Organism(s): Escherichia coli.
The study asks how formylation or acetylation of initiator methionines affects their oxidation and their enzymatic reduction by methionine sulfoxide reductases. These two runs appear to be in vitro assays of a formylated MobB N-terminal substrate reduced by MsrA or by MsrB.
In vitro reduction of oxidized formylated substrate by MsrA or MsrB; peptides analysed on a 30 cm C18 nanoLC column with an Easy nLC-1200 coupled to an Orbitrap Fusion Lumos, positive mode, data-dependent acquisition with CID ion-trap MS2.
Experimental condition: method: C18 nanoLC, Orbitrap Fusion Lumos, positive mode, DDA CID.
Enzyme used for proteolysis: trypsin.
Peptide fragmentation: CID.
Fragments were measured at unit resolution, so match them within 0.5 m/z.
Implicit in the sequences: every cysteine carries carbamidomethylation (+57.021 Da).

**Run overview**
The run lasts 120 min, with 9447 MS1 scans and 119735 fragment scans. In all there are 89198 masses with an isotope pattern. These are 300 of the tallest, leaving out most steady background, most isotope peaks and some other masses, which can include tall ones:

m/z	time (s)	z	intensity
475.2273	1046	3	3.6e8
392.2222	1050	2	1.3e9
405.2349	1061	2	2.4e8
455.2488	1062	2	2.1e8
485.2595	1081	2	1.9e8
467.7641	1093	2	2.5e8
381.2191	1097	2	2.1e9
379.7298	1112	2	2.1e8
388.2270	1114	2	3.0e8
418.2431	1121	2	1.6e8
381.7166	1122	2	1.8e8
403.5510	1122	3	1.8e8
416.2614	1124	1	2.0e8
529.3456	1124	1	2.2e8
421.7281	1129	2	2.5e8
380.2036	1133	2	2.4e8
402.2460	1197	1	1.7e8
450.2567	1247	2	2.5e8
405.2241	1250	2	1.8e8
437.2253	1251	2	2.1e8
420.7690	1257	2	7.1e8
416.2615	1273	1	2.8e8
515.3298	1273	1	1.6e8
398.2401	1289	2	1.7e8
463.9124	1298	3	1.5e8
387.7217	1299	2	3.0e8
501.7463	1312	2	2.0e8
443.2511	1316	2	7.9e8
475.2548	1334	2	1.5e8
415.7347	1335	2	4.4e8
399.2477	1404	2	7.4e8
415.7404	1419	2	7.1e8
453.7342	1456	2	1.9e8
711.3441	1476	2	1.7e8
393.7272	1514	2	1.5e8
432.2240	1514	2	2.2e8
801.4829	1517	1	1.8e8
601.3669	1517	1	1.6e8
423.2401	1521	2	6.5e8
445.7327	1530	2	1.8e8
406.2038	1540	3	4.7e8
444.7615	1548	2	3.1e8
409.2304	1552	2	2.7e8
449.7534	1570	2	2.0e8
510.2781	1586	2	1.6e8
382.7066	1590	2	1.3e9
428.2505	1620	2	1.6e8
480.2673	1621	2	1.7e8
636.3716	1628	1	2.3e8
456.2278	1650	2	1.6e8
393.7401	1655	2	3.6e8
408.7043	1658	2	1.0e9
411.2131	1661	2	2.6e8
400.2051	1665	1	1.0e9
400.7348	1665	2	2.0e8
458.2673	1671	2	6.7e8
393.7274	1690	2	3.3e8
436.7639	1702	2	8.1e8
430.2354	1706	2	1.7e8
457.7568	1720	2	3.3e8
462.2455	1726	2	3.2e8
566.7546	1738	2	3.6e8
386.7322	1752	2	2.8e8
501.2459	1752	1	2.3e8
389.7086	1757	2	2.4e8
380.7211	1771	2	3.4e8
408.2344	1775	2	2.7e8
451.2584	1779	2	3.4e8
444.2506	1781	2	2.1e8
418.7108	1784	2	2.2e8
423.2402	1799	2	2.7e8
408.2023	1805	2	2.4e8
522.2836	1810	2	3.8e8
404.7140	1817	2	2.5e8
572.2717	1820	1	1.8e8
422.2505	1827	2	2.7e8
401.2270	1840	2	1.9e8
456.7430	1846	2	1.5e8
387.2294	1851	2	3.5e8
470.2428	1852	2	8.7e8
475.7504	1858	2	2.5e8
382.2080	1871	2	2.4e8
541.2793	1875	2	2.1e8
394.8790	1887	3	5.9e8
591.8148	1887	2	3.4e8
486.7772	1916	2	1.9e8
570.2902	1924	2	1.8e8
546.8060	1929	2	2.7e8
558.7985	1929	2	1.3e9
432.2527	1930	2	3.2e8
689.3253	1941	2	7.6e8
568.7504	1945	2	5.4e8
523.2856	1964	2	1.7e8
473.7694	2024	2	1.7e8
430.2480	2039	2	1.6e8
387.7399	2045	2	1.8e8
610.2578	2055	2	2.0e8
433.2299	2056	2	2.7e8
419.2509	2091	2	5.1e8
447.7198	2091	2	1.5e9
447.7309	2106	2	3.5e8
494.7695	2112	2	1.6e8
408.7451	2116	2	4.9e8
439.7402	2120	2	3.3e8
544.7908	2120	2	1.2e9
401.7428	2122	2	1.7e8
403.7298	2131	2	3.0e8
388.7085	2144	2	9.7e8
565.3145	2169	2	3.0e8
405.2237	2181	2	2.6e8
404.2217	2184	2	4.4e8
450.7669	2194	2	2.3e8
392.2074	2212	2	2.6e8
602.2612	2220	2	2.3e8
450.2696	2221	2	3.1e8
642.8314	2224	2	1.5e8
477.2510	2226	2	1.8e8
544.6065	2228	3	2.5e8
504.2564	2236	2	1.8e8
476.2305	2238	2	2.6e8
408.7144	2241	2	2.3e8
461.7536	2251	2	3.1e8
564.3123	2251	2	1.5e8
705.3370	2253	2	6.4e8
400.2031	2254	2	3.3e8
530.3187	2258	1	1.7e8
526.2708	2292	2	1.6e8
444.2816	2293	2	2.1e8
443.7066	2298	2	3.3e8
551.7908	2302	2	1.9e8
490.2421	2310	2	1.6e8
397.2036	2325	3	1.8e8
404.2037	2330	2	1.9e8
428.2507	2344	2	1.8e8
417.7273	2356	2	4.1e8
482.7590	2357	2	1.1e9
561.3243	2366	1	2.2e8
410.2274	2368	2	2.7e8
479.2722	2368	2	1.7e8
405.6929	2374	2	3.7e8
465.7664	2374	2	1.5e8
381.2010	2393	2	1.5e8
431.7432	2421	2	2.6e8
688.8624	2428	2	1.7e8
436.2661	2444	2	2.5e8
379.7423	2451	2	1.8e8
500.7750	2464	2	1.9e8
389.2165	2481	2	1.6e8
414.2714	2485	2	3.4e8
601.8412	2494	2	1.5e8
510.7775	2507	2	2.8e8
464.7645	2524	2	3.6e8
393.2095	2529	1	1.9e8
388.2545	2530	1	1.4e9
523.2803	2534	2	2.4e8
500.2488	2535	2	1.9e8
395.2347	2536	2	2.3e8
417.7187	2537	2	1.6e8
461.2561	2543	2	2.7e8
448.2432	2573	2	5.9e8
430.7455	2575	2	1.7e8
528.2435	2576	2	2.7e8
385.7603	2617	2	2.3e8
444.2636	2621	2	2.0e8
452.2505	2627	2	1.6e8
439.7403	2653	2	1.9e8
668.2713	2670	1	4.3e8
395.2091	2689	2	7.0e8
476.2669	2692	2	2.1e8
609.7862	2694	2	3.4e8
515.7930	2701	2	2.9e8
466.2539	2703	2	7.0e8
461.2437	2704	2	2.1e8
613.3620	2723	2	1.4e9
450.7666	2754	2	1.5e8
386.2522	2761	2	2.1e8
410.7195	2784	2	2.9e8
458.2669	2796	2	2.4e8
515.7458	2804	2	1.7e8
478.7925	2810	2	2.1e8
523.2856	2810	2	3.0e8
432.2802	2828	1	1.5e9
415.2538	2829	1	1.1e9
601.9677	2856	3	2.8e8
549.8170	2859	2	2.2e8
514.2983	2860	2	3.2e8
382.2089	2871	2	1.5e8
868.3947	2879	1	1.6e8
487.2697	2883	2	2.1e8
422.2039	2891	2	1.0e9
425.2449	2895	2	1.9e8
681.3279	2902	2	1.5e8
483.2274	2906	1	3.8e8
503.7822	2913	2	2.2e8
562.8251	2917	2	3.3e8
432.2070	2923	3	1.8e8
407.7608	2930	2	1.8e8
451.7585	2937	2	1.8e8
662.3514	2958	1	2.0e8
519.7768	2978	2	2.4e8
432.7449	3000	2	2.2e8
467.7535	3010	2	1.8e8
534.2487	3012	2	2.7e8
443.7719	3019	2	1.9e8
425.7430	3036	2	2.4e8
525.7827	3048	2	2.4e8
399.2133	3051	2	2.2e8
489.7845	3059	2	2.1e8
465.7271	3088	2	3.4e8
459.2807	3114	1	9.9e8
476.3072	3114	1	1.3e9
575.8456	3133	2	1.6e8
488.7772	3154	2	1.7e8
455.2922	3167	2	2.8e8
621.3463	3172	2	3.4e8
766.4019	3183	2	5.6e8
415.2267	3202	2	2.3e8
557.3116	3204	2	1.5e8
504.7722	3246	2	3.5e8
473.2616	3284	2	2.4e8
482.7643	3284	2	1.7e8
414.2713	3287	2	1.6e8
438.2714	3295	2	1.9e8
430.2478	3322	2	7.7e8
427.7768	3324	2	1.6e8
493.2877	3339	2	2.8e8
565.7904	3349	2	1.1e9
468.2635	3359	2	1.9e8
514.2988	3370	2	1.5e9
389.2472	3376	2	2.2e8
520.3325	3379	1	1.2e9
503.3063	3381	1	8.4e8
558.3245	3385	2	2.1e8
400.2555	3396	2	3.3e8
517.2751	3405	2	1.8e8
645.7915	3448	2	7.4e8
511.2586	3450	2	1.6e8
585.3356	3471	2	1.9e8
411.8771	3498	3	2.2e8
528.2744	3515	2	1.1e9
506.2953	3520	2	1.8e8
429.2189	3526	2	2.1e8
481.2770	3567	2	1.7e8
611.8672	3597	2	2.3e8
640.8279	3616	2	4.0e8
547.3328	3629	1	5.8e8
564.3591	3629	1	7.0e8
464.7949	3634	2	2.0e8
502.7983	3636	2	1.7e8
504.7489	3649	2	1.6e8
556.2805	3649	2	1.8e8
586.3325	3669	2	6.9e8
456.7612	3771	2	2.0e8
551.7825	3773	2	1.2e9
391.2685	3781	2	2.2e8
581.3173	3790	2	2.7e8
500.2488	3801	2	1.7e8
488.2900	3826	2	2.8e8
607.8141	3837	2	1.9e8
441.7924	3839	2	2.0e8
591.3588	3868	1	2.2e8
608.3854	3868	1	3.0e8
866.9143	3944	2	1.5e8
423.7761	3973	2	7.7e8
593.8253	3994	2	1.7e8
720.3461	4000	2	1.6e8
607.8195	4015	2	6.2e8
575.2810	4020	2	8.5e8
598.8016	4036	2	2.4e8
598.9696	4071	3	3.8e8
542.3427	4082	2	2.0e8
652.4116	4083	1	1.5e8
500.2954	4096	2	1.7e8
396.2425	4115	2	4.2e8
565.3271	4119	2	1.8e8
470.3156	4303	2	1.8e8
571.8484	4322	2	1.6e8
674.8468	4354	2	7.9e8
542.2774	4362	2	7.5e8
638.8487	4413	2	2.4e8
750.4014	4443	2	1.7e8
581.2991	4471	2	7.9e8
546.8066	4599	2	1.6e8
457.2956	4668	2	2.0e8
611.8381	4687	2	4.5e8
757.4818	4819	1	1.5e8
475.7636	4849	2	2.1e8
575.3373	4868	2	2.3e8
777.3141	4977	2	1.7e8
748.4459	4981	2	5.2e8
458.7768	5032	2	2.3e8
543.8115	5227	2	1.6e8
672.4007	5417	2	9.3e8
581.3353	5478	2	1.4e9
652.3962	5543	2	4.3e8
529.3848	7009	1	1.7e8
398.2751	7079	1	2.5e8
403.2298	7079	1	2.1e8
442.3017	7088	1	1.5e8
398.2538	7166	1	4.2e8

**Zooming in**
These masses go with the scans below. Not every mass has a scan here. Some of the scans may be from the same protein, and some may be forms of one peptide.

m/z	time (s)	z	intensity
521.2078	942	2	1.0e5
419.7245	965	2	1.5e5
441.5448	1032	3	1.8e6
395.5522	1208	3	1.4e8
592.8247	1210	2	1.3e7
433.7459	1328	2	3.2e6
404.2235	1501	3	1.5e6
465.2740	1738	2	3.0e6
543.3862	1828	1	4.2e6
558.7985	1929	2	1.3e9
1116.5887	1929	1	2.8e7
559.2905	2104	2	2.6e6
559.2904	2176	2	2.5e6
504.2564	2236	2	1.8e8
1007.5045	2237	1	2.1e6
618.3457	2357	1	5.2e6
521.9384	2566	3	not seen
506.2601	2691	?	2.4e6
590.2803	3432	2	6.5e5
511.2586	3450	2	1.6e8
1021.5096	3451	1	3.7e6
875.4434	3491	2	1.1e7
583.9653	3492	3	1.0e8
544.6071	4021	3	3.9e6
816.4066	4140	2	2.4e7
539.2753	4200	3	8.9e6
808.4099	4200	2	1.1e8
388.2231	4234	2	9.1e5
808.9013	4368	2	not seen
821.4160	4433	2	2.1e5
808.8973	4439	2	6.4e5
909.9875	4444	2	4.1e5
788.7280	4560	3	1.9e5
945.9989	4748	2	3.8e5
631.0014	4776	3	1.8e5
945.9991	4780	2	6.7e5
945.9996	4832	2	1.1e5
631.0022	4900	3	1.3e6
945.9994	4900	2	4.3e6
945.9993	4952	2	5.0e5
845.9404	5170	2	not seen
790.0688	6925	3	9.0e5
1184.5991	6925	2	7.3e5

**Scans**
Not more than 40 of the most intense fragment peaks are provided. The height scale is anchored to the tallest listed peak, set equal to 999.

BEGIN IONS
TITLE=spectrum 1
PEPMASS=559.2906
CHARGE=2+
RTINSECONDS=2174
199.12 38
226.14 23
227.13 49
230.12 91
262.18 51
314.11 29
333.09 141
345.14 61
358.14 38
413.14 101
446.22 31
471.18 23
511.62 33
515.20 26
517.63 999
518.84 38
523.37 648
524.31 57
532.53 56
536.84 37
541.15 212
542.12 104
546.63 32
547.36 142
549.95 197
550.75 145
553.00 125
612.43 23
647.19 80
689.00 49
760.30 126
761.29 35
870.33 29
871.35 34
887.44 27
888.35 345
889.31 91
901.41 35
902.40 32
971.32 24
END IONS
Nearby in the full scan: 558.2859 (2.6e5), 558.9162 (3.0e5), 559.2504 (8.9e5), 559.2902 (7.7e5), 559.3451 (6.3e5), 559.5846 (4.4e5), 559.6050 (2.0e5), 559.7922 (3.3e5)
Candidates: {"TQQIEELQ[Deamidated]K": "fairly high"}
From: Isocitrate lyase (aceA, P0A9G6)
Annotated peaks:
mz,ion
230.12,b2
358.14,b3
471.18,b4
549.95,precursor-18^2+
647.19,y5
760.30,y6
761.29,y6 isotope
870.33,y7-18
871.35,y7-17
888.35,y7
889.31,y7 isotope
971.32,b8

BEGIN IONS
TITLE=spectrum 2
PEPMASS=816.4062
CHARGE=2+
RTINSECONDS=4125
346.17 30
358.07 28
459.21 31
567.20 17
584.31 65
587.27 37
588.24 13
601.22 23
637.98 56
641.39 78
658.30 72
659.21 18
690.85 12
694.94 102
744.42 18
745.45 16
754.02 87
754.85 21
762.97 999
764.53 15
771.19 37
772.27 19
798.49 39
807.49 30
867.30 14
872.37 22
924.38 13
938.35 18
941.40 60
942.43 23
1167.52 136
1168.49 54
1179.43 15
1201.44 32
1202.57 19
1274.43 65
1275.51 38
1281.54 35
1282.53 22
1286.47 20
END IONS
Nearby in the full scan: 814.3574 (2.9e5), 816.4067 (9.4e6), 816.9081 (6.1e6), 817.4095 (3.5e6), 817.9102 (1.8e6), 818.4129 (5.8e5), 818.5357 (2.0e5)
Candidates: {"GSVNP[Oxidation]ECTLAQLGAAK": "medium"}
From: Isocitrate lyase (aceA, P0A9G6), if the peptide is right
Annotated peaks:
mz,ion
346.17,y4
358.07,b4
459.21,y5
587.27,y6
588.24,y6 isotope
637.98,y12^2+
641.39,y7-17
658.30,y7
659.21,y7 isotope
694.94,y13^2+
807.49,precursor-18^2+
872.37,y9
1274.43,y12
1275.51,y12 isotope

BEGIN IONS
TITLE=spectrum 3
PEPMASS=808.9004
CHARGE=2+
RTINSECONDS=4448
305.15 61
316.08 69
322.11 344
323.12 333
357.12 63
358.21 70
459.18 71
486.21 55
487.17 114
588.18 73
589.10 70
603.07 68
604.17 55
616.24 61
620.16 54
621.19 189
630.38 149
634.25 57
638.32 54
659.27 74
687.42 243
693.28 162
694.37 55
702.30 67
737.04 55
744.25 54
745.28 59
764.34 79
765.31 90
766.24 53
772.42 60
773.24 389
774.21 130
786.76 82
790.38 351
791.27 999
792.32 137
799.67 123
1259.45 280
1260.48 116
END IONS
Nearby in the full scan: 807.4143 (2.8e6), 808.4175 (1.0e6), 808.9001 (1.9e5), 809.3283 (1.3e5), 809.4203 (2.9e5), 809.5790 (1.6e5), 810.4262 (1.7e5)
Candidates: {"GSVNPECTLAQ[Deamidated]LGAAK": "high"}
From: Isocitrate lyase (aceA, P0A9G6)
Annotated peaks:
mz,ion
358.21,b4
459.18,y5
588.18,y6
621.19,y12-18^2+
630.38,y12^2+
659.27,y7
687.42,y13^2+
737.04,y14^2+
744.25,b7
772.42,y8
799.67,precursor-18^2+
1259.45,y12
1260.48,y12 isotope

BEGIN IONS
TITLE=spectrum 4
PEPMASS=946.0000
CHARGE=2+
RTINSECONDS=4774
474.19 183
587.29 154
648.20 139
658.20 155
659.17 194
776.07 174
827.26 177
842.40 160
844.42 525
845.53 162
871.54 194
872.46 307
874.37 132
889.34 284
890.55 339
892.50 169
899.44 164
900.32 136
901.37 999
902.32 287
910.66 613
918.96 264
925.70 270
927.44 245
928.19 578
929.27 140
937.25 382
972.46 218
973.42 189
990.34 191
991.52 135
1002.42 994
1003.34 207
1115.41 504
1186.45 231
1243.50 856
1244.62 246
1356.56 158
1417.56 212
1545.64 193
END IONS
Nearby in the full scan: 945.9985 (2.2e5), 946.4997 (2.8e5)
Candidates: {"GYINSLGALTGGQ[Deamidated]ALQQAK": "fairly high"}
From: Isocitrate lyase (aceA, P0A9G6)
Annotated peaks:
mz,ion
474.19,y4
587.29,y5
648.20,b6
658.20,y6
827.26,y8-17
844.42,y8
845.53,y8 isotope
889.34,b9
901.37,y9
902.32,y9 isotope
937.25,precursor-18^2+
972.46,b10-18
990.34,b10
991.52,b10 isotope
1002.42,y10
1003.34,y10 isotope
1115.41,y11
1186.45,y12
1243.50,y13
1244.62,y13 isotope
1356.56,y14
1417.56,b15
1545.64,b16

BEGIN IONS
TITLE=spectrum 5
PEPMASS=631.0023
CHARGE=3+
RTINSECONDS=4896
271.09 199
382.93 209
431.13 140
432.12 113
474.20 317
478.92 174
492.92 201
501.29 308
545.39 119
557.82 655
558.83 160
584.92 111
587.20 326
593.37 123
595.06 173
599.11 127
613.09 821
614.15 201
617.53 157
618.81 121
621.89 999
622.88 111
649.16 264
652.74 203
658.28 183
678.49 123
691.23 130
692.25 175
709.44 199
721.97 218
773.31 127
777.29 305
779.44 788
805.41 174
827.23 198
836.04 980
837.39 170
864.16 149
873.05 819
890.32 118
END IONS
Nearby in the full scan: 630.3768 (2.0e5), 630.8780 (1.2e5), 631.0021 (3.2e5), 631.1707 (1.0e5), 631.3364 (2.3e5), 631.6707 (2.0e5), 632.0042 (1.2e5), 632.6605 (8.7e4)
The same neutral mass as scan 4, at another charge, but 2 min later. A modification may sit on another residue here, which would move the fragments between the two sites. The peaks in common include that scan's y4, y5 and y6.
Candidates: {"GYIN[Deamidated]SLGALTGGQALQQAK": "fairly high"}
From: Isocitrate lyase (aceA, P0A9G6)
Annotated peaks:
mz,ion
431.13,b4-18
474.20,y4
501.29,y10^2+
557.82,y11^2+
587.20,y5
593.37,y12^2+
617.53,b13^2+
621.89,y13^2+
649.16,b6
652.74,b14^2+
658.28,y6
678.49,y14^2+
709.44,b15^2+
721.97,y15^2+
773.31,b16^2+
777.29,b8
779.44,y16^2+
836.04,y17^2+
837.39,b17^2+
873.05,b18^2+
890.32,b9

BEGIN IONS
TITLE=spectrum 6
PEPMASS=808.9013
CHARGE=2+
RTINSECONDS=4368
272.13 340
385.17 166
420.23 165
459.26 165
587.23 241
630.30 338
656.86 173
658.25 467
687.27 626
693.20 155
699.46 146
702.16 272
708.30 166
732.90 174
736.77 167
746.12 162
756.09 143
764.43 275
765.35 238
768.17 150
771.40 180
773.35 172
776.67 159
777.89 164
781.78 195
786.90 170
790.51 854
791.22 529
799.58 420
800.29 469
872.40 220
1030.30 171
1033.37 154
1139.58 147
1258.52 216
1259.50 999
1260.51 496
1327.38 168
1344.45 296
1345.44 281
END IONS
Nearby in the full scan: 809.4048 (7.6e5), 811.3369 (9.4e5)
Same precursor as scan 3. A modification may sit on another residue here, which would move the fragments between the two sites. Shared peaks include scan 3's y5, y12^2+, y13^2+ and y14^2+.
Candidates: {"GSVN[Deamidated]PECTLAQLGAAK": "low"}
From: Isocitrate lyase (aceA, P0A9G6), if the peptide is right
Annotated peaks:
mz,ion
459.26,y5
587.23,y6
630.30,y12^2+
658.25,y7
687.27,y13^2+
736.77,y14^2+
771.40,y8
799.58,precursor-18^2+
872.40,y9
1030.30,b10
1258.52,y12

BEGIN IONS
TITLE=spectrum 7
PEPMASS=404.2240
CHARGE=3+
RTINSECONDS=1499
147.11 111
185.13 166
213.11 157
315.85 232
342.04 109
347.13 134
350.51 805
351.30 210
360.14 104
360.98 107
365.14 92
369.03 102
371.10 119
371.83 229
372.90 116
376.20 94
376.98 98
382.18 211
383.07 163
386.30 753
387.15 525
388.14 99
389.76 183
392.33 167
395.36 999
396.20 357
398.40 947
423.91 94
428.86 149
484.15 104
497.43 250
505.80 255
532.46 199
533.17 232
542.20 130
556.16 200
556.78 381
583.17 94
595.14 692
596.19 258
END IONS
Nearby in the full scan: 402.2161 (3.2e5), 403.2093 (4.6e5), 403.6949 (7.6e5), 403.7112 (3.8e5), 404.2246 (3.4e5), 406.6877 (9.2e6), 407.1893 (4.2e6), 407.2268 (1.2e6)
Candidates: unassigned

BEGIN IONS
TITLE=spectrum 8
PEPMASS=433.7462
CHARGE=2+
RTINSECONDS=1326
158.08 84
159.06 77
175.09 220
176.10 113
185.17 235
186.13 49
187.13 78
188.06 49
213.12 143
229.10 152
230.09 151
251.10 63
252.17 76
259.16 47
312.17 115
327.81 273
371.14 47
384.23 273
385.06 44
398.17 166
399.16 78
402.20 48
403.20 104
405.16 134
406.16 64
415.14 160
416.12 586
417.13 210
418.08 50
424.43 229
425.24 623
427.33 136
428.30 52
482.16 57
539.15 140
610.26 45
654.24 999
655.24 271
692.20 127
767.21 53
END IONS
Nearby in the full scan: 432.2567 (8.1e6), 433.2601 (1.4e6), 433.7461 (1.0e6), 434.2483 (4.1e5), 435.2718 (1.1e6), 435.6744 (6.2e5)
Candidates: {"VIDNIHR": "high"}
From: N-acetylgalactosamine-specific phosphotransferase enzyme IIB component 2 (agaV, P42904)
Annotated peaks:
mz,ion
158.08,y1-17
175.09,y1
185.17,a2
213.12,b2
312.17,y2
327.81,y5^2+
384.23,y6^2+
425.24,y3
539.15,y4
654.24,y5
655.24,y5 isotope
692.20,b6
767.21,y6

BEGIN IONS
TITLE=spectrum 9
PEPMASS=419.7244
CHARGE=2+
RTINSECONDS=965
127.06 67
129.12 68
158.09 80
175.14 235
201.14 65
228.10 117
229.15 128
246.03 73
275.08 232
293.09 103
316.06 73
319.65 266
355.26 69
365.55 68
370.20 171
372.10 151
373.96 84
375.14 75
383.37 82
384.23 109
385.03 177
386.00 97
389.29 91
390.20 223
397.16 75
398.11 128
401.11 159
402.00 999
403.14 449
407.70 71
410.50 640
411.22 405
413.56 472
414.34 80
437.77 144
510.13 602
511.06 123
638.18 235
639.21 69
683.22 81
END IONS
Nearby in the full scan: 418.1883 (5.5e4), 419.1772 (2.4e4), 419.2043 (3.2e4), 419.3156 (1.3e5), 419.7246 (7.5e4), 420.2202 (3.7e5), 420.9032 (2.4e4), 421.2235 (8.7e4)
Candidates: {"VTKPEAGH": "high"}
From: Large ribosomal subunit protein uL3 (rplC, P60440)
Annotated peaks:
mz,ion
201.14,b2
319.65,y6^2+
370.20,y7^2+
410.50,precursor-18^2+
510.13,y5
511.06,y5 isotope
638.18,y6
639.21,y6 isotope
683.22,b7

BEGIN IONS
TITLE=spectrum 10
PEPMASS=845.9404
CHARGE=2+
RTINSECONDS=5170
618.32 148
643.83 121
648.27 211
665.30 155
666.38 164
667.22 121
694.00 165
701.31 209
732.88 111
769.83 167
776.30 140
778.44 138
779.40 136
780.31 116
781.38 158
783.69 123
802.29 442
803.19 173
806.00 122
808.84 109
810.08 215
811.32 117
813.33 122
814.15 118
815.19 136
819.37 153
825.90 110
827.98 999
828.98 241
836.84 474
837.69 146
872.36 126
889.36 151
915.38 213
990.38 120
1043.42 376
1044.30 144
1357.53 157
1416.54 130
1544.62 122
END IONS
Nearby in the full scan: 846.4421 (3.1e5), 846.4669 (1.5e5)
Against scan 4, this peptide measures about 200.12 Da lighter. The peaks in common include that scan's b6, b9 and b10. Shifted by that mass: that scan's y9 to 701.31 (y7 here), y10 to 802.29 (y8 here), y11 to 915.38 (y9 here), y13 to 1043.42 (y11 here).
Candidates: {"GYINSLGALTGGQALQQ": "fairly high"}
From: Isocitrate lyase (aceA, P0A9G6)
Annotated peaks:
mz,ion
648.27,b6
701.31,y7
776.30,b8
802.29,y8
803.19,y8 isotope
836.84,precursor-18^2+
872.36,b9-17
889.36,b9
915.38,y9
990.38,b10
1043.42,y11
1044.30,y11 isotope
1357.53,y14
1416.54,b15
1544.62,b16

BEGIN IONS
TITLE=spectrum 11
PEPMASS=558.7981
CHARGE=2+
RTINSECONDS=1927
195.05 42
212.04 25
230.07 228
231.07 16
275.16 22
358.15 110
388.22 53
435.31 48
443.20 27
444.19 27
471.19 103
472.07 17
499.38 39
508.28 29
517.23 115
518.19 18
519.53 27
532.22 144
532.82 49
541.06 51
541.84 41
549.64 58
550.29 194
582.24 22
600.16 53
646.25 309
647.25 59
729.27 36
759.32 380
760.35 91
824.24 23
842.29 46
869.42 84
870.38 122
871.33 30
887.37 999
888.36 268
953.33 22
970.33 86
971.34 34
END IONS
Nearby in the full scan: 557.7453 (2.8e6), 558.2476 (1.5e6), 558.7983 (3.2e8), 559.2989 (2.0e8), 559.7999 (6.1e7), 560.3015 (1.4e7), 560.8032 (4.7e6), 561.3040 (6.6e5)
Against scan 1, the neutral mass is about 0.99 Da lighter. Shared peaks include that scan's b2, b3 and b4.
Candidates: {"TQQIEELQK": "high"}
From: Isocitrate lyase (aceA, P0A9G6)
Annotated peaks:
mz,ion
212.04,b2-18
230.07,b2
275.16,y2
358.15,b3
388.22,y3
443.20,a4
444.19,y7^2+
471.19,b4
472.07,b4 isotope
508.28,y8^2+
517.23,y4
518.19,y4 isotope
549.64,precursor-18^2+
582.24,b5-18
600.16,b5
646.25,y5
647.25,y5 isotope
729.27,b6
759.32,y6
760.35,y6 isotope
824.24,b7-18
842.29,b7
869.42,y7-18
870.38,y7-17
871.33,y7-17 isotope
887.37,y7
888.36,y7 isotope
953.33,b8-17
970.33,b8
971.34,b8 isotope

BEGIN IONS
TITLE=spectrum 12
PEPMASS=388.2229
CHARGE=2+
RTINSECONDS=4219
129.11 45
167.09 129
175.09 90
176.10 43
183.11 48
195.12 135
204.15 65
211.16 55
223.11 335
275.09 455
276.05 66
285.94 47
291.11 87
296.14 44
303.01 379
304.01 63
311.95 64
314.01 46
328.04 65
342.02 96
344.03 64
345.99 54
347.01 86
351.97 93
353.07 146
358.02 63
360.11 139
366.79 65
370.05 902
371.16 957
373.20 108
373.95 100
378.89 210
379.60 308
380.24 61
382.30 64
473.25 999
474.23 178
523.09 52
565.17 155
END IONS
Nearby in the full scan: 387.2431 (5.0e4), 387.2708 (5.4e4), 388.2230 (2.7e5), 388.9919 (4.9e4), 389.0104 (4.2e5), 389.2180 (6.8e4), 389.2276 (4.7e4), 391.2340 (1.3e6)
Candidates: {"[Acetyl]-M[Oxidation]IGLVGK": "high"}
From: Large ribosomal subunit protein uL3 (rplC, P60440)
Annotated peaks:
mz,ion
129.11,y1-18
204.15,y2
275.09,a2
303.01,b2 or y3
342.02,b3-18
360.11,b3
379.60,precursor-18^2+
473.25,y5
474.23,y5 isotope

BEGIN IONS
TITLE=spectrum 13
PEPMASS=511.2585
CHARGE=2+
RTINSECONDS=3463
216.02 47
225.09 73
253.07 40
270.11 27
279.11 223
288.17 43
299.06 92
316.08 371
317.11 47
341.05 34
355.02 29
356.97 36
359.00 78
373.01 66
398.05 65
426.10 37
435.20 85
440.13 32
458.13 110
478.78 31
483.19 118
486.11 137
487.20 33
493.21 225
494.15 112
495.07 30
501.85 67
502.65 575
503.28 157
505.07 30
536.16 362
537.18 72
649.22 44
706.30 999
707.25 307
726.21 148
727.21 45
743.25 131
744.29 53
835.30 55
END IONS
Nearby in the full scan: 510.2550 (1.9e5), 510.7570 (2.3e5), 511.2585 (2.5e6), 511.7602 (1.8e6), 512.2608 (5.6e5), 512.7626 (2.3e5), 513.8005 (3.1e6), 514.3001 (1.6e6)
Candidates: {"WEGITRPY": "high"}
From: Isocitrate lyase (aceA, P0A9G6)
Annotated peaks:
mz,ion
279.11,y2
288.17,a2
316.08,b2
355.02,b3-18
373.01,b3
435.20,y3
458.13,a4
486.11,b4
487.20,b4 isotope
536.16,y4
537.18,y4 isotope
649.22,y5
706.30,y6
707.25,y6 isotope
726.21,b6-17
727.21,b6-17 isotope
743.25,b6
744.29,b6 isotope
835.30,y7

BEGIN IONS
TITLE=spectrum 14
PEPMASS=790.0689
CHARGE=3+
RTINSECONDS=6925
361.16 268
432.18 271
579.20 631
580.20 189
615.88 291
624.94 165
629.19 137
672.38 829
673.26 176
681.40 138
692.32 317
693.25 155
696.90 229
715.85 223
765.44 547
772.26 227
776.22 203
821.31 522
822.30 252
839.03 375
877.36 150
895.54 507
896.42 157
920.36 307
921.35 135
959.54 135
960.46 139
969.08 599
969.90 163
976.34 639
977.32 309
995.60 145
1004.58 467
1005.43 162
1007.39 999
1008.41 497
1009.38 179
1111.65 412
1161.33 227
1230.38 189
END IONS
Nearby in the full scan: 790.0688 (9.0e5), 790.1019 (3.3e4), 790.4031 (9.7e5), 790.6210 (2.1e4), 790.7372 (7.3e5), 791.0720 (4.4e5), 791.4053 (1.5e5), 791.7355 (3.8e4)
Candidates: {"LAEGEEFTVGQSISVELFADVK": "high"}
From: Large ribosomal subunit protein uL3 (rplC, P60440)
Annotated peaks:
mz,ion
361.16,y3
432.18,y4
579.20,y5
580.20,y5 isotope
615.88,b12-18^2+
624.94,b12^2+
629.19,b6
672.38,b13-18^2+
681.40,b13^2+
692.32,y6
693.25,y6 isotope
696.90,y13^2+
715.85,b14-18^2+
765.44,b15-18^2+
776.22,b7
821.31,y7
822.30,y7 isotope
839.03,b16^2+
877.36,b8
895.54,b17^2+
920.36,y8
921.35,y8 isotope
969.08,b18^2+
976.34,b9
977.32,b9 isotope
995.60,b19-18^2+
1004.58,b19^2+
1007.39,y9
1008.41,y9 isotope
1111.65,b21^2+
1161.33,b11

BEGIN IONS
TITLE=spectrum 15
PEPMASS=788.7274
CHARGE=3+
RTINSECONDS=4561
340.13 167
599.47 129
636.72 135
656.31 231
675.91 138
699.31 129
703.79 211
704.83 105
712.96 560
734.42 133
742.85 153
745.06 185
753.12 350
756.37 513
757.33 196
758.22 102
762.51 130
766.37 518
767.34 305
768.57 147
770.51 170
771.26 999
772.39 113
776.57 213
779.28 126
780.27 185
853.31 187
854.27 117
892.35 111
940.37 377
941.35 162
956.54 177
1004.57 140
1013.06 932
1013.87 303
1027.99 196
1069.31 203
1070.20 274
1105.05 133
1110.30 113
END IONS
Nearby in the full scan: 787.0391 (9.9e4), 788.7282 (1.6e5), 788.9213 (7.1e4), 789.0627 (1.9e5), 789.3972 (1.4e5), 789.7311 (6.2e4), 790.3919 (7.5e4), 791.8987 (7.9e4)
Candidates: {"DGFQSNHAGGILGGISSGQQIIAH": "fairly high"}
From: Chorismate synthase (aroC, P63610)
Annotated peaks:
mz,ion
340.13,y3
599.47,b12^2+
656.31,b14^2+
703.79,b15-18^2+
712.96,b15^2+
756.37,b16^2+
766.37,y7
767.34,y7 isotope
853.31,y8
854.27,y8 isotope
892.35,b19^2+
940.37,y9
941.35,y9 isotope
956.54,b20^2+
1013.06,b21^2+
1069.31,b22^2+
1105.05,b23^2+
1110.30,y11

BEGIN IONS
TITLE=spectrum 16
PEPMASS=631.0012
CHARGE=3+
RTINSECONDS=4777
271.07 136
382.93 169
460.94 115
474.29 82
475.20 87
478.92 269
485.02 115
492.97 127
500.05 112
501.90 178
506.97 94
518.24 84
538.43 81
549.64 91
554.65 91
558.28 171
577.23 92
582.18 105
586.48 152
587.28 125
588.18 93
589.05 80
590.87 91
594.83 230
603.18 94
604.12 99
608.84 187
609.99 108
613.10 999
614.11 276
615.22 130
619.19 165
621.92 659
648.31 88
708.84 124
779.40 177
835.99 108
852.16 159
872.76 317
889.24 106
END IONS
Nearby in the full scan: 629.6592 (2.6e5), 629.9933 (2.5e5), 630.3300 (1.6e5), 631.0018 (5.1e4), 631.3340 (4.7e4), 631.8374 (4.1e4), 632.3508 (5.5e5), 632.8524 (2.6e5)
Candidates: {"GYINSLGALTGGQALQ[Deamidated]QAK": "very low", "GYINSLGALTGGQALQQ[Deamidated]AK": "very low", "GYINSLGALTGGQ[Deamidated]ALQQAK": "very low"}
The fragments leave the site open.
From: Isocitrate lyase (aceA, P0A9G6), if the peptide is right
Annotated peaks, taking the likeliest candidate:
mz,ion
475.20,y4
501.90,y10^2+
518.24,b5-17
558.28,y11^2+
621.92,y13^2+
648.31,b6
708.84,b15^2+
779.40,y16^2+
835.99,y17^2+
872.76,b18^2+

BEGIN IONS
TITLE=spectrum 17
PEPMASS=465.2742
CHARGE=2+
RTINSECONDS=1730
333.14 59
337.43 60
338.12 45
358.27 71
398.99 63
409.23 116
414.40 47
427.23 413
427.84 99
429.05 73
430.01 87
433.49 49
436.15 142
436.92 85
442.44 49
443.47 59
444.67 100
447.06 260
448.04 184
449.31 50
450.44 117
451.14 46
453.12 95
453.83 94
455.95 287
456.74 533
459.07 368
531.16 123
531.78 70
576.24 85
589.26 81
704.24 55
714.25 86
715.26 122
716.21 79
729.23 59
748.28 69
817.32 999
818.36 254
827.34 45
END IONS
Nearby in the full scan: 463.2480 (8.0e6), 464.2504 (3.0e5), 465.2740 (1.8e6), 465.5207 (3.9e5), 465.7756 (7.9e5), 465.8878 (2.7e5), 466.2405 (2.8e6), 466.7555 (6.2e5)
Candidates: unknown

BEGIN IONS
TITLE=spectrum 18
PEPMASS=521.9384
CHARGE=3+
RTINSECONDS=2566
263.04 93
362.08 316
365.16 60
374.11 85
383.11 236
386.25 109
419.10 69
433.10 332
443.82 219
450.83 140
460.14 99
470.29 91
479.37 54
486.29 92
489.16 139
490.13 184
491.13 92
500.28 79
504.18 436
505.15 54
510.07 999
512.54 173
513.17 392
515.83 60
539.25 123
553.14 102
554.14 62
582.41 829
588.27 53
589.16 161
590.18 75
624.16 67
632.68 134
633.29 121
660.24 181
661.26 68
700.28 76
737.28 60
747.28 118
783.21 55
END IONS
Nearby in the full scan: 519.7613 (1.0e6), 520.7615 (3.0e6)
Candidates: {"EGITRPYSAEDVVK": "high"}
From: Isocitrate lyase (aceA, P0A9G6)
Annotated peaks:
mz,ion
365.16,y7-18^2+
374.11,y7^2+
383.11,b4-18
443.82,b8-18^2+
460.14,y4
504.18,y9^2+
539.25,b5-18
553.14,b10^2+
582.41,y10^2+
589.16,y5
590.18,y5 isotope
632.68,y11^2+
660.24,y6
661.26,y6 isotope
700.28,b13-18^2+
747.28,y7

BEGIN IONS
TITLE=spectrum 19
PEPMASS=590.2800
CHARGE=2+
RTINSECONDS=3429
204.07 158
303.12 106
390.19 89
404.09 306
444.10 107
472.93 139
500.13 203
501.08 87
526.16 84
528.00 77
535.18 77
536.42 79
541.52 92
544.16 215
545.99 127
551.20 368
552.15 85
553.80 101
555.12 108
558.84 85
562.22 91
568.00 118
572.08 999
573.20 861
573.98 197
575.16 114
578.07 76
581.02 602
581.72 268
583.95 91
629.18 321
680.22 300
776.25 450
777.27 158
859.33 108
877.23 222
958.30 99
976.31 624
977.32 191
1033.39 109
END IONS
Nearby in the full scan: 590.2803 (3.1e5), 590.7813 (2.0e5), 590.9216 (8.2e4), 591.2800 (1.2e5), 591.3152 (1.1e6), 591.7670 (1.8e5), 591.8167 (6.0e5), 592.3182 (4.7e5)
Against scan 14, this peptide measures about 1188.64 Da lighter. Shared peaks include that scan's b6, b7, b8 and b9.
Candidates: {"LAEGEEFTVGQ": "high"}
From: Large ribosomal subunit protein uL3 (rplC, P60440)
Annotated peaks:
mz,ion
204.07,y2
303.12,y3
404.09,y4
500.13,b5
501.08,b5 isotope
551.20,y5
552.15,y5 isotope
581.02,precursor-18^2+
629.18,b6
680.22,y6
776.25,b7
777.27,b7 isotope
859.33,b8-18
877.23,b8
958.30,b9-18
976.31,b9
1033.39,b10

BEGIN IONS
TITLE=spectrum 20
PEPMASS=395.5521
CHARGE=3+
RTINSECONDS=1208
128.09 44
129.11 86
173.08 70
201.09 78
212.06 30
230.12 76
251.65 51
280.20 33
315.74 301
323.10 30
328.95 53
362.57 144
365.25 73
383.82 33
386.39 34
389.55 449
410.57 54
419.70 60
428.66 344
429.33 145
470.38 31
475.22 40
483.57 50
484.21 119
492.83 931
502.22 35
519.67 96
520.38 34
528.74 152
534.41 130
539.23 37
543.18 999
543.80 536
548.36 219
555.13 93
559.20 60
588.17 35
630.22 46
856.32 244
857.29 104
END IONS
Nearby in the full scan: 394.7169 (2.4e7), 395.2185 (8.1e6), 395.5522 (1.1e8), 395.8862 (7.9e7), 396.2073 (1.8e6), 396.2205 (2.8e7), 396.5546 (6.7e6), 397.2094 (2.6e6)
Relative to scan 9, the neutral mass is about 346.20 Da heavier. Moved by the same mass, divided by the ion's charge: scan 9's y5 to 856.32 (y8 here), y6^2+ to 492.83 (y9^2+ here), y7^2+ to 543.18 (y10^2+ here).
Candidates: {"VTKPEAGHFAK": "high"}
From: Large ribosomal subunit protein uL3 (rplC, P60440)
Annotated peaks:
mz,ion
129.11,y1-18
173.08,a2
251.65,y4^2+
315.74,y6^2+
362.57,y10^3+
365.25,y3
389.55,precursor-18^3+
410.57,b8^2+
419.70,y8-18^2+
428.66,y8^2+
475.22,b9-18^2+
484.21,b9^2+ or y4-18
492.83,y9^2+
502.22,y4
519.67,b10^2+
534.41,y10-18^2+
543.18,y10^2+
555.13,b5
559.20,y5
630.22,y6
856.32,y8
857.29,y8 isotope

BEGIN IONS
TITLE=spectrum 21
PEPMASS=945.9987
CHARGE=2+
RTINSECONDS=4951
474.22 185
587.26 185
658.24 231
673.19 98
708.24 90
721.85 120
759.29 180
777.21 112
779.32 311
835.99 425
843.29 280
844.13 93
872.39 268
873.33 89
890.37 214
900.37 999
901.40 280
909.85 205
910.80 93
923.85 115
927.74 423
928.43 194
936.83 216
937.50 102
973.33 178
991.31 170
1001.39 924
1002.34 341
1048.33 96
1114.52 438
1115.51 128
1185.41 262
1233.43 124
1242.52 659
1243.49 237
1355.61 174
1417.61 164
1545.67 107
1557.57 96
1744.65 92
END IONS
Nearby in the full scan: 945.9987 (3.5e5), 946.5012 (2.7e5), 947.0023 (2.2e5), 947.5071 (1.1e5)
Same neutral mass as scan 5, at another charge. The peaks in common include that scan's b8, b9, y4, y5, y6, y15^2+, y16^2+ and y17^2+.
Candidates: {"GYIN[Deamidated]SLGALTGGQALQQAK": "high"}
From: Isocitrate lyase (aceA, P0A9G6)
Annotated peaks:
mz,ion
474.22,y4
587.26,y5
658.24,y6
721.85,y15^2+
759.29,b8-18
777.21,b8
779.32,y16^2+
835.99,y17^2+
843.29,y8
844.13,y8 isotope
872.39,b9-18
890.37,b9
900.37,y9
901.40,y9 isotope
936.83,precursor-18^2+
973.33,b10-18
991.31,b10
1001.39,y10
1002.34,y10 isotope
1048.33,b11
1114.52,y11
1115.51,y11 isotope
1185.41,y12
1233.43,b13
1242.52,y13
1243.49,y13 isotope
1355.61,y14
1417.61,b15
1545.67,b16
1557.57,y16
1744.65,b18

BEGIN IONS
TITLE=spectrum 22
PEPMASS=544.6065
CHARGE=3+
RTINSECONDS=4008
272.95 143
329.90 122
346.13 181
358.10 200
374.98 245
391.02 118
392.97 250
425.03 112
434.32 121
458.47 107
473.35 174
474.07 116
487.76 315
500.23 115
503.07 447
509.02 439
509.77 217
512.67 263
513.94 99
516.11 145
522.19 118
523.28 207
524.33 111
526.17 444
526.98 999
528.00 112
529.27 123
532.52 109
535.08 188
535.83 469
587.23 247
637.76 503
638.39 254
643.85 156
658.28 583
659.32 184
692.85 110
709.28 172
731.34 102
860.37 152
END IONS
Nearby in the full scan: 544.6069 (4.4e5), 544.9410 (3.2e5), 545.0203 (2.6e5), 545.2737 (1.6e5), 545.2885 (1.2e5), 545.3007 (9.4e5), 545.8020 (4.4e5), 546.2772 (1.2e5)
Candidates: {"GSVNP[Oxidation]ECTLAQLGAAK": "very low"}
From: Isocitrate lyase (aceA, P0A9G6), if the peptide is right
Annotated peaks:
mz,ion
346.13,y4
358.10,b4
487.76,b9^2+
523.28,b10^2+
587.23,y6
637.76,y12^2+
643.85,b12^2+
658.28,y7
659.32,y7 isotope

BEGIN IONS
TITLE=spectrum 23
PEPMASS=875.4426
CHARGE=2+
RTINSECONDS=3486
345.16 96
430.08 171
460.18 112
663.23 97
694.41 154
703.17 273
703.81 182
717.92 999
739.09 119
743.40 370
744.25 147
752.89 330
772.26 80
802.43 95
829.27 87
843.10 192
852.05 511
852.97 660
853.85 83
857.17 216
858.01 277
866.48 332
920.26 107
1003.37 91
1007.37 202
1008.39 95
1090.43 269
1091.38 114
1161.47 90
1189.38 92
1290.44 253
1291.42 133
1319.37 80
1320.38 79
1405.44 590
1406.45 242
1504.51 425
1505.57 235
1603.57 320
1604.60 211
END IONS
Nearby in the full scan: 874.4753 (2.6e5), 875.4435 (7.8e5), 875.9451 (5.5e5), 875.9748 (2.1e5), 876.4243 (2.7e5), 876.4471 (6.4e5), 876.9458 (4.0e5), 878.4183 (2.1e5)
Candidates: {"WEGITRPYSAEDVVK": "high"}
From: Isocitrate lyase (aceA, P0A9G6)
Annotated peaks:
mz,ion
345.16,y3
460.18,y4
703.17,b12^2+
717.92,y13^2+
743.40,b6
744.25,b6 isotope
752.89,b13^2+
802.43,b14^2+
866.48,precursor-18^2+
1003.37,b8
1007.37,y9
1008.39,y9 isotope
1090.43,b9
1091.38,b9 isotope
1161.47,b10
1290.44,b11
1291.42,b11 isotope
1405.44,b12
1406.45,b12 isotope
1504.51,b13
1505.57,b13 isotope
1603.57,b14
1604.60,b14 isotope

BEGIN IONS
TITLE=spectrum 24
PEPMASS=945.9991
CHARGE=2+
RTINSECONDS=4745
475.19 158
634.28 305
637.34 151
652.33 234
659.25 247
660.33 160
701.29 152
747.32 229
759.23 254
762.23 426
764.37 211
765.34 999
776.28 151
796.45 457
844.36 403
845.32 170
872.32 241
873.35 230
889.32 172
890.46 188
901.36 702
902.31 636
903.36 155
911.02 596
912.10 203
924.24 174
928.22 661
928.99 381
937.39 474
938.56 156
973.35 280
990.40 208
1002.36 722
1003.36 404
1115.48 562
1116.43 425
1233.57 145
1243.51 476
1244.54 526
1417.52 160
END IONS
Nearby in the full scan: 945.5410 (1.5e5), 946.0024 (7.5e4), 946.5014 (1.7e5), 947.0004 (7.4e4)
Candidates: {"GYINSLGALTGGQALQ[Deamidated]QAK": "low", "GYINSLGALTGGQALQQ[Deamidated]AK": "very low", "GYINSLGALTGGQ[Deamidated]ALQQAK": "very low"}
The fragments leave the site open.
From: Isocitrate lyase (aceA, P0A9G6)
Annotated peaks, taking the likeliest candidate:
mz,ion
475.19,y4
659.25,y6
759.23,b8-17
776.28,b8
844.36,y8
845.32,y8 isotope
872.32,b9-17
889.32,b9
901.36,y9
973.35,b10-17
990.40,b10
1002.36,y10
1003.36,y10 isotope
1115.48,y11
1116.43,y11 isotope
1243.51,y13

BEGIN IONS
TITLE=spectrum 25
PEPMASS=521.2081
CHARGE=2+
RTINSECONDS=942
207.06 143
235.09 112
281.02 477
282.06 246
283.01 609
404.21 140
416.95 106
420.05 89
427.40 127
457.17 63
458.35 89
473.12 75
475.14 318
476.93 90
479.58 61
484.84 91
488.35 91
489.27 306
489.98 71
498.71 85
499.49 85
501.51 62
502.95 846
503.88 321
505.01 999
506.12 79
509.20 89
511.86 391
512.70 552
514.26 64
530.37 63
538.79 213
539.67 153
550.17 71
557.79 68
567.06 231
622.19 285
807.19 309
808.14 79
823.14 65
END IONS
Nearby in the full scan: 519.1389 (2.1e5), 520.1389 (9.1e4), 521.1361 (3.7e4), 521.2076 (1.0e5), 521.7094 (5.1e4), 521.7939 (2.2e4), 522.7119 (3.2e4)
Candidates: {"M[Dioxidation]AGQM[Oxidation]GNER": "low"}
From: Large ribosomal subunit protein uL3 (rplC, P60440), if the peptide is right
Annotated peaks:
mz,ion
207.06,a2
235.09,b2
404.21,y7^2+
420.05,b4
457.17,y4-18
475.14,y4
511.86,precursor-18^2+
550.17,b5-17
567.06,b5
622.19,y5
807.19,y7
808.14,y7 isotope

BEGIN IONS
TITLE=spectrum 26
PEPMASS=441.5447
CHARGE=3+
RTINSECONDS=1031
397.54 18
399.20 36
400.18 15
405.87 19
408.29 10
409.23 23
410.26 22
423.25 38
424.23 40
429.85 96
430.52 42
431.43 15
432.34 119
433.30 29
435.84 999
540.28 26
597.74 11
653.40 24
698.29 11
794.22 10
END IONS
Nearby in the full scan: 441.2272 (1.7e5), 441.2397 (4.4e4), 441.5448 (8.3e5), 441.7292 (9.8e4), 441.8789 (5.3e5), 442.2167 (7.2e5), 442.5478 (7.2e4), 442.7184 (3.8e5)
Candidates: {"QDATHGNSLSHR": "medium"}
From: Large ribosomal subunit protein uL3 (rplC, P60440), if the peptide is right
Annotated peaks:
mz,ion
435.84,precursor-18^3+
540.28,y10^2+

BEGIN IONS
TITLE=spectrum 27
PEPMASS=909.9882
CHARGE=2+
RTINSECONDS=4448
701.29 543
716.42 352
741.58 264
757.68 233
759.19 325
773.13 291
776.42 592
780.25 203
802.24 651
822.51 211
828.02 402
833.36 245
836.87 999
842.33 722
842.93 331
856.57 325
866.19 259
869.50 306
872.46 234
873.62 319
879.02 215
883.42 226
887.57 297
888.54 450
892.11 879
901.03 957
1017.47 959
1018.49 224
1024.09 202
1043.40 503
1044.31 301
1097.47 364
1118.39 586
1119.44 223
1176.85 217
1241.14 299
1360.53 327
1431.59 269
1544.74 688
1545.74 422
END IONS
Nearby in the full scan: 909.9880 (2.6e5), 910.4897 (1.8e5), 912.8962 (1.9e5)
Compared with scan 10, this peptide measures about 128.10 Da heavier. The peaks in common include scan 10's y7, y8 and y11. Shifted by that mass: that scan's b6 to 776.42 (b7 here), b9 to 1017.47 (b10 here), b10 to 1118.39 (b11 here), b15 to 1544.74 (b16 here).
Candidates: {"KGYINSLGALTGGQALQQ": "fairly high"}
From: Isocitrate lyase (aceA, P0A9G6)
Annotated peaks:
mz,ion
701.29,y7
716.42,b15^2+
773.13,b16^2+
776.42,b7
802.24,y8
833.36,b8
901.03,precursor-18^2+
1017.47,b10
1018.49,b10 isotope
1043.40,y11
1044.31,y11 isotope
1118.39,b11
1119.44,b11 isotope
1360.53,b14
1431.59,b15
1544.74,b16
1545.74,b16 isotope

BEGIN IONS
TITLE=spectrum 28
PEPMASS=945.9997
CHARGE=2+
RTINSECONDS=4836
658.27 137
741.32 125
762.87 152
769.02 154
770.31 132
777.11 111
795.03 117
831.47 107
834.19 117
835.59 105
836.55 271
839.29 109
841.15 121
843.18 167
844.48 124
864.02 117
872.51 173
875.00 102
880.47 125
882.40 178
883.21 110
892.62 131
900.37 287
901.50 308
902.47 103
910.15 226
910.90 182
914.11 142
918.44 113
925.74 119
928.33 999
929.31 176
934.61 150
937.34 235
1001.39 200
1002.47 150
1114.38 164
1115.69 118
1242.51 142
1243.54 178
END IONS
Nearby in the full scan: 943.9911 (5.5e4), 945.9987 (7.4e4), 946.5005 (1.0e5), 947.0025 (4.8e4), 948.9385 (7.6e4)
Candidates: {"GYIN[Deamidated]SLGALTGGQALQQAK": "very low", "GYINSLGALTGGQ[Deamidated]ALQQAK": "very low", "GYINSLGALTGGQALQ[Deamidated]QAK": "very low", "GYINSLGALTGGQALQQ[Deamidated]AK": "very low"}
The fragments leave the site open.
From: Isocitrate lyase (aceA, P0A9G6), if the peptide is right
Annotated peaks, taking the likeliest candidate:
mz,ion
658.27,y6
777.11,b8
900.37,y9
1001.39,y10
1002.47,y10 isotope
1114.38,y11
1242.51,y13

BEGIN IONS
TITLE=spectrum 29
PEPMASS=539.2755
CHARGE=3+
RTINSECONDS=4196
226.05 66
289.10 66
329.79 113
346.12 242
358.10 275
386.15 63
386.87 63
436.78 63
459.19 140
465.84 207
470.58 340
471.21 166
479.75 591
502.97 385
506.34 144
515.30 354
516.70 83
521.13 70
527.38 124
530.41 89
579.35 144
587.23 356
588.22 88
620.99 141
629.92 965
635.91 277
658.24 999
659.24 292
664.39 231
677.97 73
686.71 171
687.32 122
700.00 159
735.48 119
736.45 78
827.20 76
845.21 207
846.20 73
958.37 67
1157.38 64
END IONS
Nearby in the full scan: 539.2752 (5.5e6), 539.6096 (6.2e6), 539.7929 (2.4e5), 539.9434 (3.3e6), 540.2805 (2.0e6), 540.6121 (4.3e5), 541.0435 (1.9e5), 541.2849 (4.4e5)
Compared with scan 3, this peptide measures about 0.98 Da lighter. Shared peaks include that scan's b4, y5 and y12^2+.
Candidates: {"GSVNPECTLAQLGAAK": "high"}
From: Isocitrate lyase (aceA, P0A9G6)
Annotated peaks:
mz,ion
226.05,b3-18
289.10,y3
329.79,y7^2+
346.12,y4
358.10,b4
386.15,y8^2+
436.78,y9^2+
459.19,y5
470.58,b9-18^2+
479.75,b9^2+
506.34,b10-18^2+
515.30,b10^2+
516.70,y10^2+
579.35,b11^2+
587.23,y6
588.22,y6 isotope
629.92,y12^2+
635.91,b12^2+
658.24,y7
659.24,y7 isotope
664.39,b13^2+
677.97,y13-18^2+
686.71,y13^2+
700.00,b14^2+
735.48,b15^2+
827.20,b8-18
845.21,b8
846.20,b8 isotope
958.37,b9
1157.38,b11

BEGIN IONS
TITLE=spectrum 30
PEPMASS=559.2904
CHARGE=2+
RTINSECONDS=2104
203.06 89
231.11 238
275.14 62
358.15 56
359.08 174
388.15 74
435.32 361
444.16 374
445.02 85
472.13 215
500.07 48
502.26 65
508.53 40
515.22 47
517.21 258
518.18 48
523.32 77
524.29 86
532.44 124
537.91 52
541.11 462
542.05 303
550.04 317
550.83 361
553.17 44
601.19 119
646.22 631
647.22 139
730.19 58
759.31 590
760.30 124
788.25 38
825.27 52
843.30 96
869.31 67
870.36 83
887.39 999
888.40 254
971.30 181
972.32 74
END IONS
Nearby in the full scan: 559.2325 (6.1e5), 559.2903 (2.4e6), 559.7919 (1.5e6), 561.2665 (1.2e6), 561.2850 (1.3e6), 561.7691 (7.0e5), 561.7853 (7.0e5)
Compared with scan 11, the neutral mass is about 0.98 Da heavier. The peaks in common include that scan's y2, y3, y4, y5, y6, y7 and y7^2+.
Candidates: {"TQ[Deamidated]QIEELQK": "high"}
From: Isocitrate lyase (aceA, P0A9G6)
Annotated peaks:
mz,ion
203.06,a2
231.11,b2
275.14,y2
359.08,b3
388.15,y3
435.32,y7-18^2+
444.16,y7^2+
472.13,b4
517.21,y4
518.18,y4 isotope
550.04,precursor-18^2+
601.19,b5
646.22,y5
647.22,y5 isotope
730.19,b6
759.31,y6
760.30,y6 isotope
825.27,b7-18
843.30,b7
869.31,y7-18
870.36,y7-17
887.39,y7
888.40,y7 isotope
971.30,b8
972.32,b8 isotope

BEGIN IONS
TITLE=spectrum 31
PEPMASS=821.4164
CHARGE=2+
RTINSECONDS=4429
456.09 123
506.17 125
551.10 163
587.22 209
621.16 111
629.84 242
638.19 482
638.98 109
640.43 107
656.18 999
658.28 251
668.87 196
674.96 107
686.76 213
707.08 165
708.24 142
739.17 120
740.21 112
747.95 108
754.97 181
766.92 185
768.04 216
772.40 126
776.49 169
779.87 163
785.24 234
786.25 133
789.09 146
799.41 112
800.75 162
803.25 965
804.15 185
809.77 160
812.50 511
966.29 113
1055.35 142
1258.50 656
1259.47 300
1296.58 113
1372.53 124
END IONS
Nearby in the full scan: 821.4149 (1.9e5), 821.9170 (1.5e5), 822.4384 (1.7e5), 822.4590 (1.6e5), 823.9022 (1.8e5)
Candidates: {"[Delta:H(2)C(2)]-GSVNPECTLAQLGAAK": "very low"}
From: Isocitrate lyase (aceA, P0A9G6), if the peptide is right
Annotated peaks:
mz,ion
587.22,y6
629.84,y12^2+
658.28,y7
686.76,y13^2+
779.87,y15^2+
812.50,precursor-18^2+
966.29,b9-18
1055.35,b10
1258.50,y12
1259.47,y12 isotope
1296.58,b12
1372.53,y13

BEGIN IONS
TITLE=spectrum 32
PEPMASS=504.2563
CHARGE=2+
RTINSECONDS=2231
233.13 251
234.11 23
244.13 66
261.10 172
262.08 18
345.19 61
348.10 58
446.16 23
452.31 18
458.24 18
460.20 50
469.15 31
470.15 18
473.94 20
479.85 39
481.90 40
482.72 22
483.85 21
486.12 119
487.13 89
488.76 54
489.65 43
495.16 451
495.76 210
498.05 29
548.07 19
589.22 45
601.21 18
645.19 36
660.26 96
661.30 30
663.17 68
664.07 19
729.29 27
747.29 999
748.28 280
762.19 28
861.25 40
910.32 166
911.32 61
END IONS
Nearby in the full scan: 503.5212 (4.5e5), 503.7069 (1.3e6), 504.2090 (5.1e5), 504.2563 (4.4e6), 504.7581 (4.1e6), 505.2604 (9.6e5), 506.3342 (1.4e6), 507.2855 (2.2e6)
Compared with scan 18, this peptide measures about 556.30 Da lighter. The peaks in common include scan 18's y4, y5, y6 and y7.
Candidates: {"PYSAEDVVK": "high"}
From: Isocitrate lyase (aceA, P0A9G6)
Annotated peaks:
mz,ion
233.13,a2
261.10,b2
345.19,y3
348.10,b3
460.20,y4
495.16,precursor-18^2+
548.07,b5
589.22,y5
645.19,b6-18
660.26,y6
661.30,y6 isotope
663.17,b6
664.07,b6 isotope
729.29,y7-18
747.29,y7
748.28,y7 isotope
762.19,b7
861.25,b8
910.32,y8
911.32,y8 isotope

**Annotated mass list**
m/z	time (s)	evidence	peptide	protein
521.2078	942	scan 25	M[Dioxidation]AGQM[Oxidation]GNER (only a guess)	rplC, if the peptide is right
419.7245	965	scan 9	VTKPEAGH	rplC
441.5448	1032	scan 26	QDATHGNSLSHR (uncertain)	rplC, if the peptide is right
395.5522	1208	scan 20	VTKPEAGHFAK	rplC
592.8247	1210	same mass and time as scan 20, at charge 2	VTKPEAGHFAK	rplC
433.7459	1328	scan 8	VIDNIHR	agaV
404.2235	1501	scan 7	unassigned	-
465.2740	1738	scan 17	unassigned	-
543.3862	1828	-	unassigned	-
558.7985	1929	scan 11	TQQIEELQK	aceA
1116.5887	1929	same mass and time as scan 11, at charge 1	TQQIEELQK	aceA
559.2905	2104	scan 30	TQ[Deamidated]QIEELQK	aceA
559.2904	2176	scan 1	TQQIEELQ[Deamidated]K	aceA
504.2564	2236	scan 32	PYSAEDVVK	aceA
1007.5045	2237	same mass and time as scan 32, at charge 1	PYSAEDVVK	aceA
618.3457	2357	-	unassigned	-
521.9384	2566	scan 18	EGITRPYSAEDVVK	aceA
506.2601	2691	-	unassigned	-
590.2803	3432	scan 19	LAEGEEFTVGQ	rplC
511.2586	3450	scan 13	WEGITRPY	aceA
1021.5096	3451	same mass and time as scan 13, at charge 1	WEGITRPY	aceA
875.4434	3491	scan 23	WEGITRPYSAEDVVK	aceA
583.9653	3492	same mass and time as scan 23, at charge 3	WEGITRPYSAEDVVK	aceA
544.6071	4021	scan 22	GSVNP[Oxidation]ECTLAQLGAAK (only a guess)	aceA, if the peptide is right
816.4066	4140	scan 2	GSVNP[Oxidation]ECTLAQLGAAK (uncertain)	aceA, if the peptide is right
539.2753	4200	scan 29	GSVNPECTLAQLGAAK	aceA
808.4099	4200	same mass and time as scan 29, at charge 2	GSVNPECTLAQLGAAK	aceA
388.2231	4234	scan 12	[Acetyl]-M[Oxidation]IGLVGK	rplC
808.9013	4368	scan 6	GSVN[Deamidated]PECTLAQLGAAK (uncertain)	aceA, if the peptide is right
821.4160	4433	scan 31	[Delta:H(2)C(2)]-GSVNPECTLAQLGAAK (only a guess)	aceA, if the peptide is right
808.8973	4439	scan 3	GSVNPECTLAQ[Deamidated]LGAAK	aceA
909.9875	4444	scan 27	KGYINSLGALTGGQALQQ	aceA
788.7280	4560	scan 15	DGFQSNHAGGILGGISSGQQIIAH	aroC
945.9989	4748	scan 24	GYINSLGALTGGQALQ[Deamidated]QAK (site uncertain)	aceA
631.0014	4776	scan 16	GYINSLGALTGGQALQ[Deamidated]QAK (only a guess)	aceA, if the peptide is right
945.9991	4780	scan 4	GYINSLGALTGGQ[Deamidated]ALQQAK	aceA
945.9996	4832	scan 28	GYIN[Deamidated]SLGALTGGQALQQAK (only a guess)	aceA, if the peptide is right
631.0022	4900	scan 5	GYIN[Deamidated]SLGALTGGQALQQAK	aceA
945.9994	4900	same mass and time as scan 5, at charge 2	GYIN[Deamidated]SLGALTGGQALQQAK	aceA
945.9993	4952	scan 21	GYIN[Deamidated]SLGALTGGQALQQAK	aceA
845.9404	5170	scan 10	GYINSLGALTGGQALQQ	aceA
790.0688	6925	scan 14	LAEGEEFTVGQSISVELFADVK	rplC
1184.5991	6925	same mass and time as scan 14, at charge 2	LAEGEEFTVGQSISVELFADVK	rplC

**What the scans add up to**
- Scans 1, 3, 4, 5, 10, 11, 13, 18, 21, 23, 24, 27, 29, 30 and 32: 9 peptides of Isocitrate lyase (aceA, P0A9G6). These scans cover residues 5-13, 20-34, 37-52 and 63-82 of its 434 residues. Scans 2, 6, 16, 22, 28 and 31 may belong here too.
- Scans 9, 12, 14, 19 and 20: 5 peptides of Large ribosomal subunit protein uL3 (rplC, P60440). These scans cover residues 1-7, 60-70 and 84-105 of its 209 residues. Scans 25 and 26 may belong here too.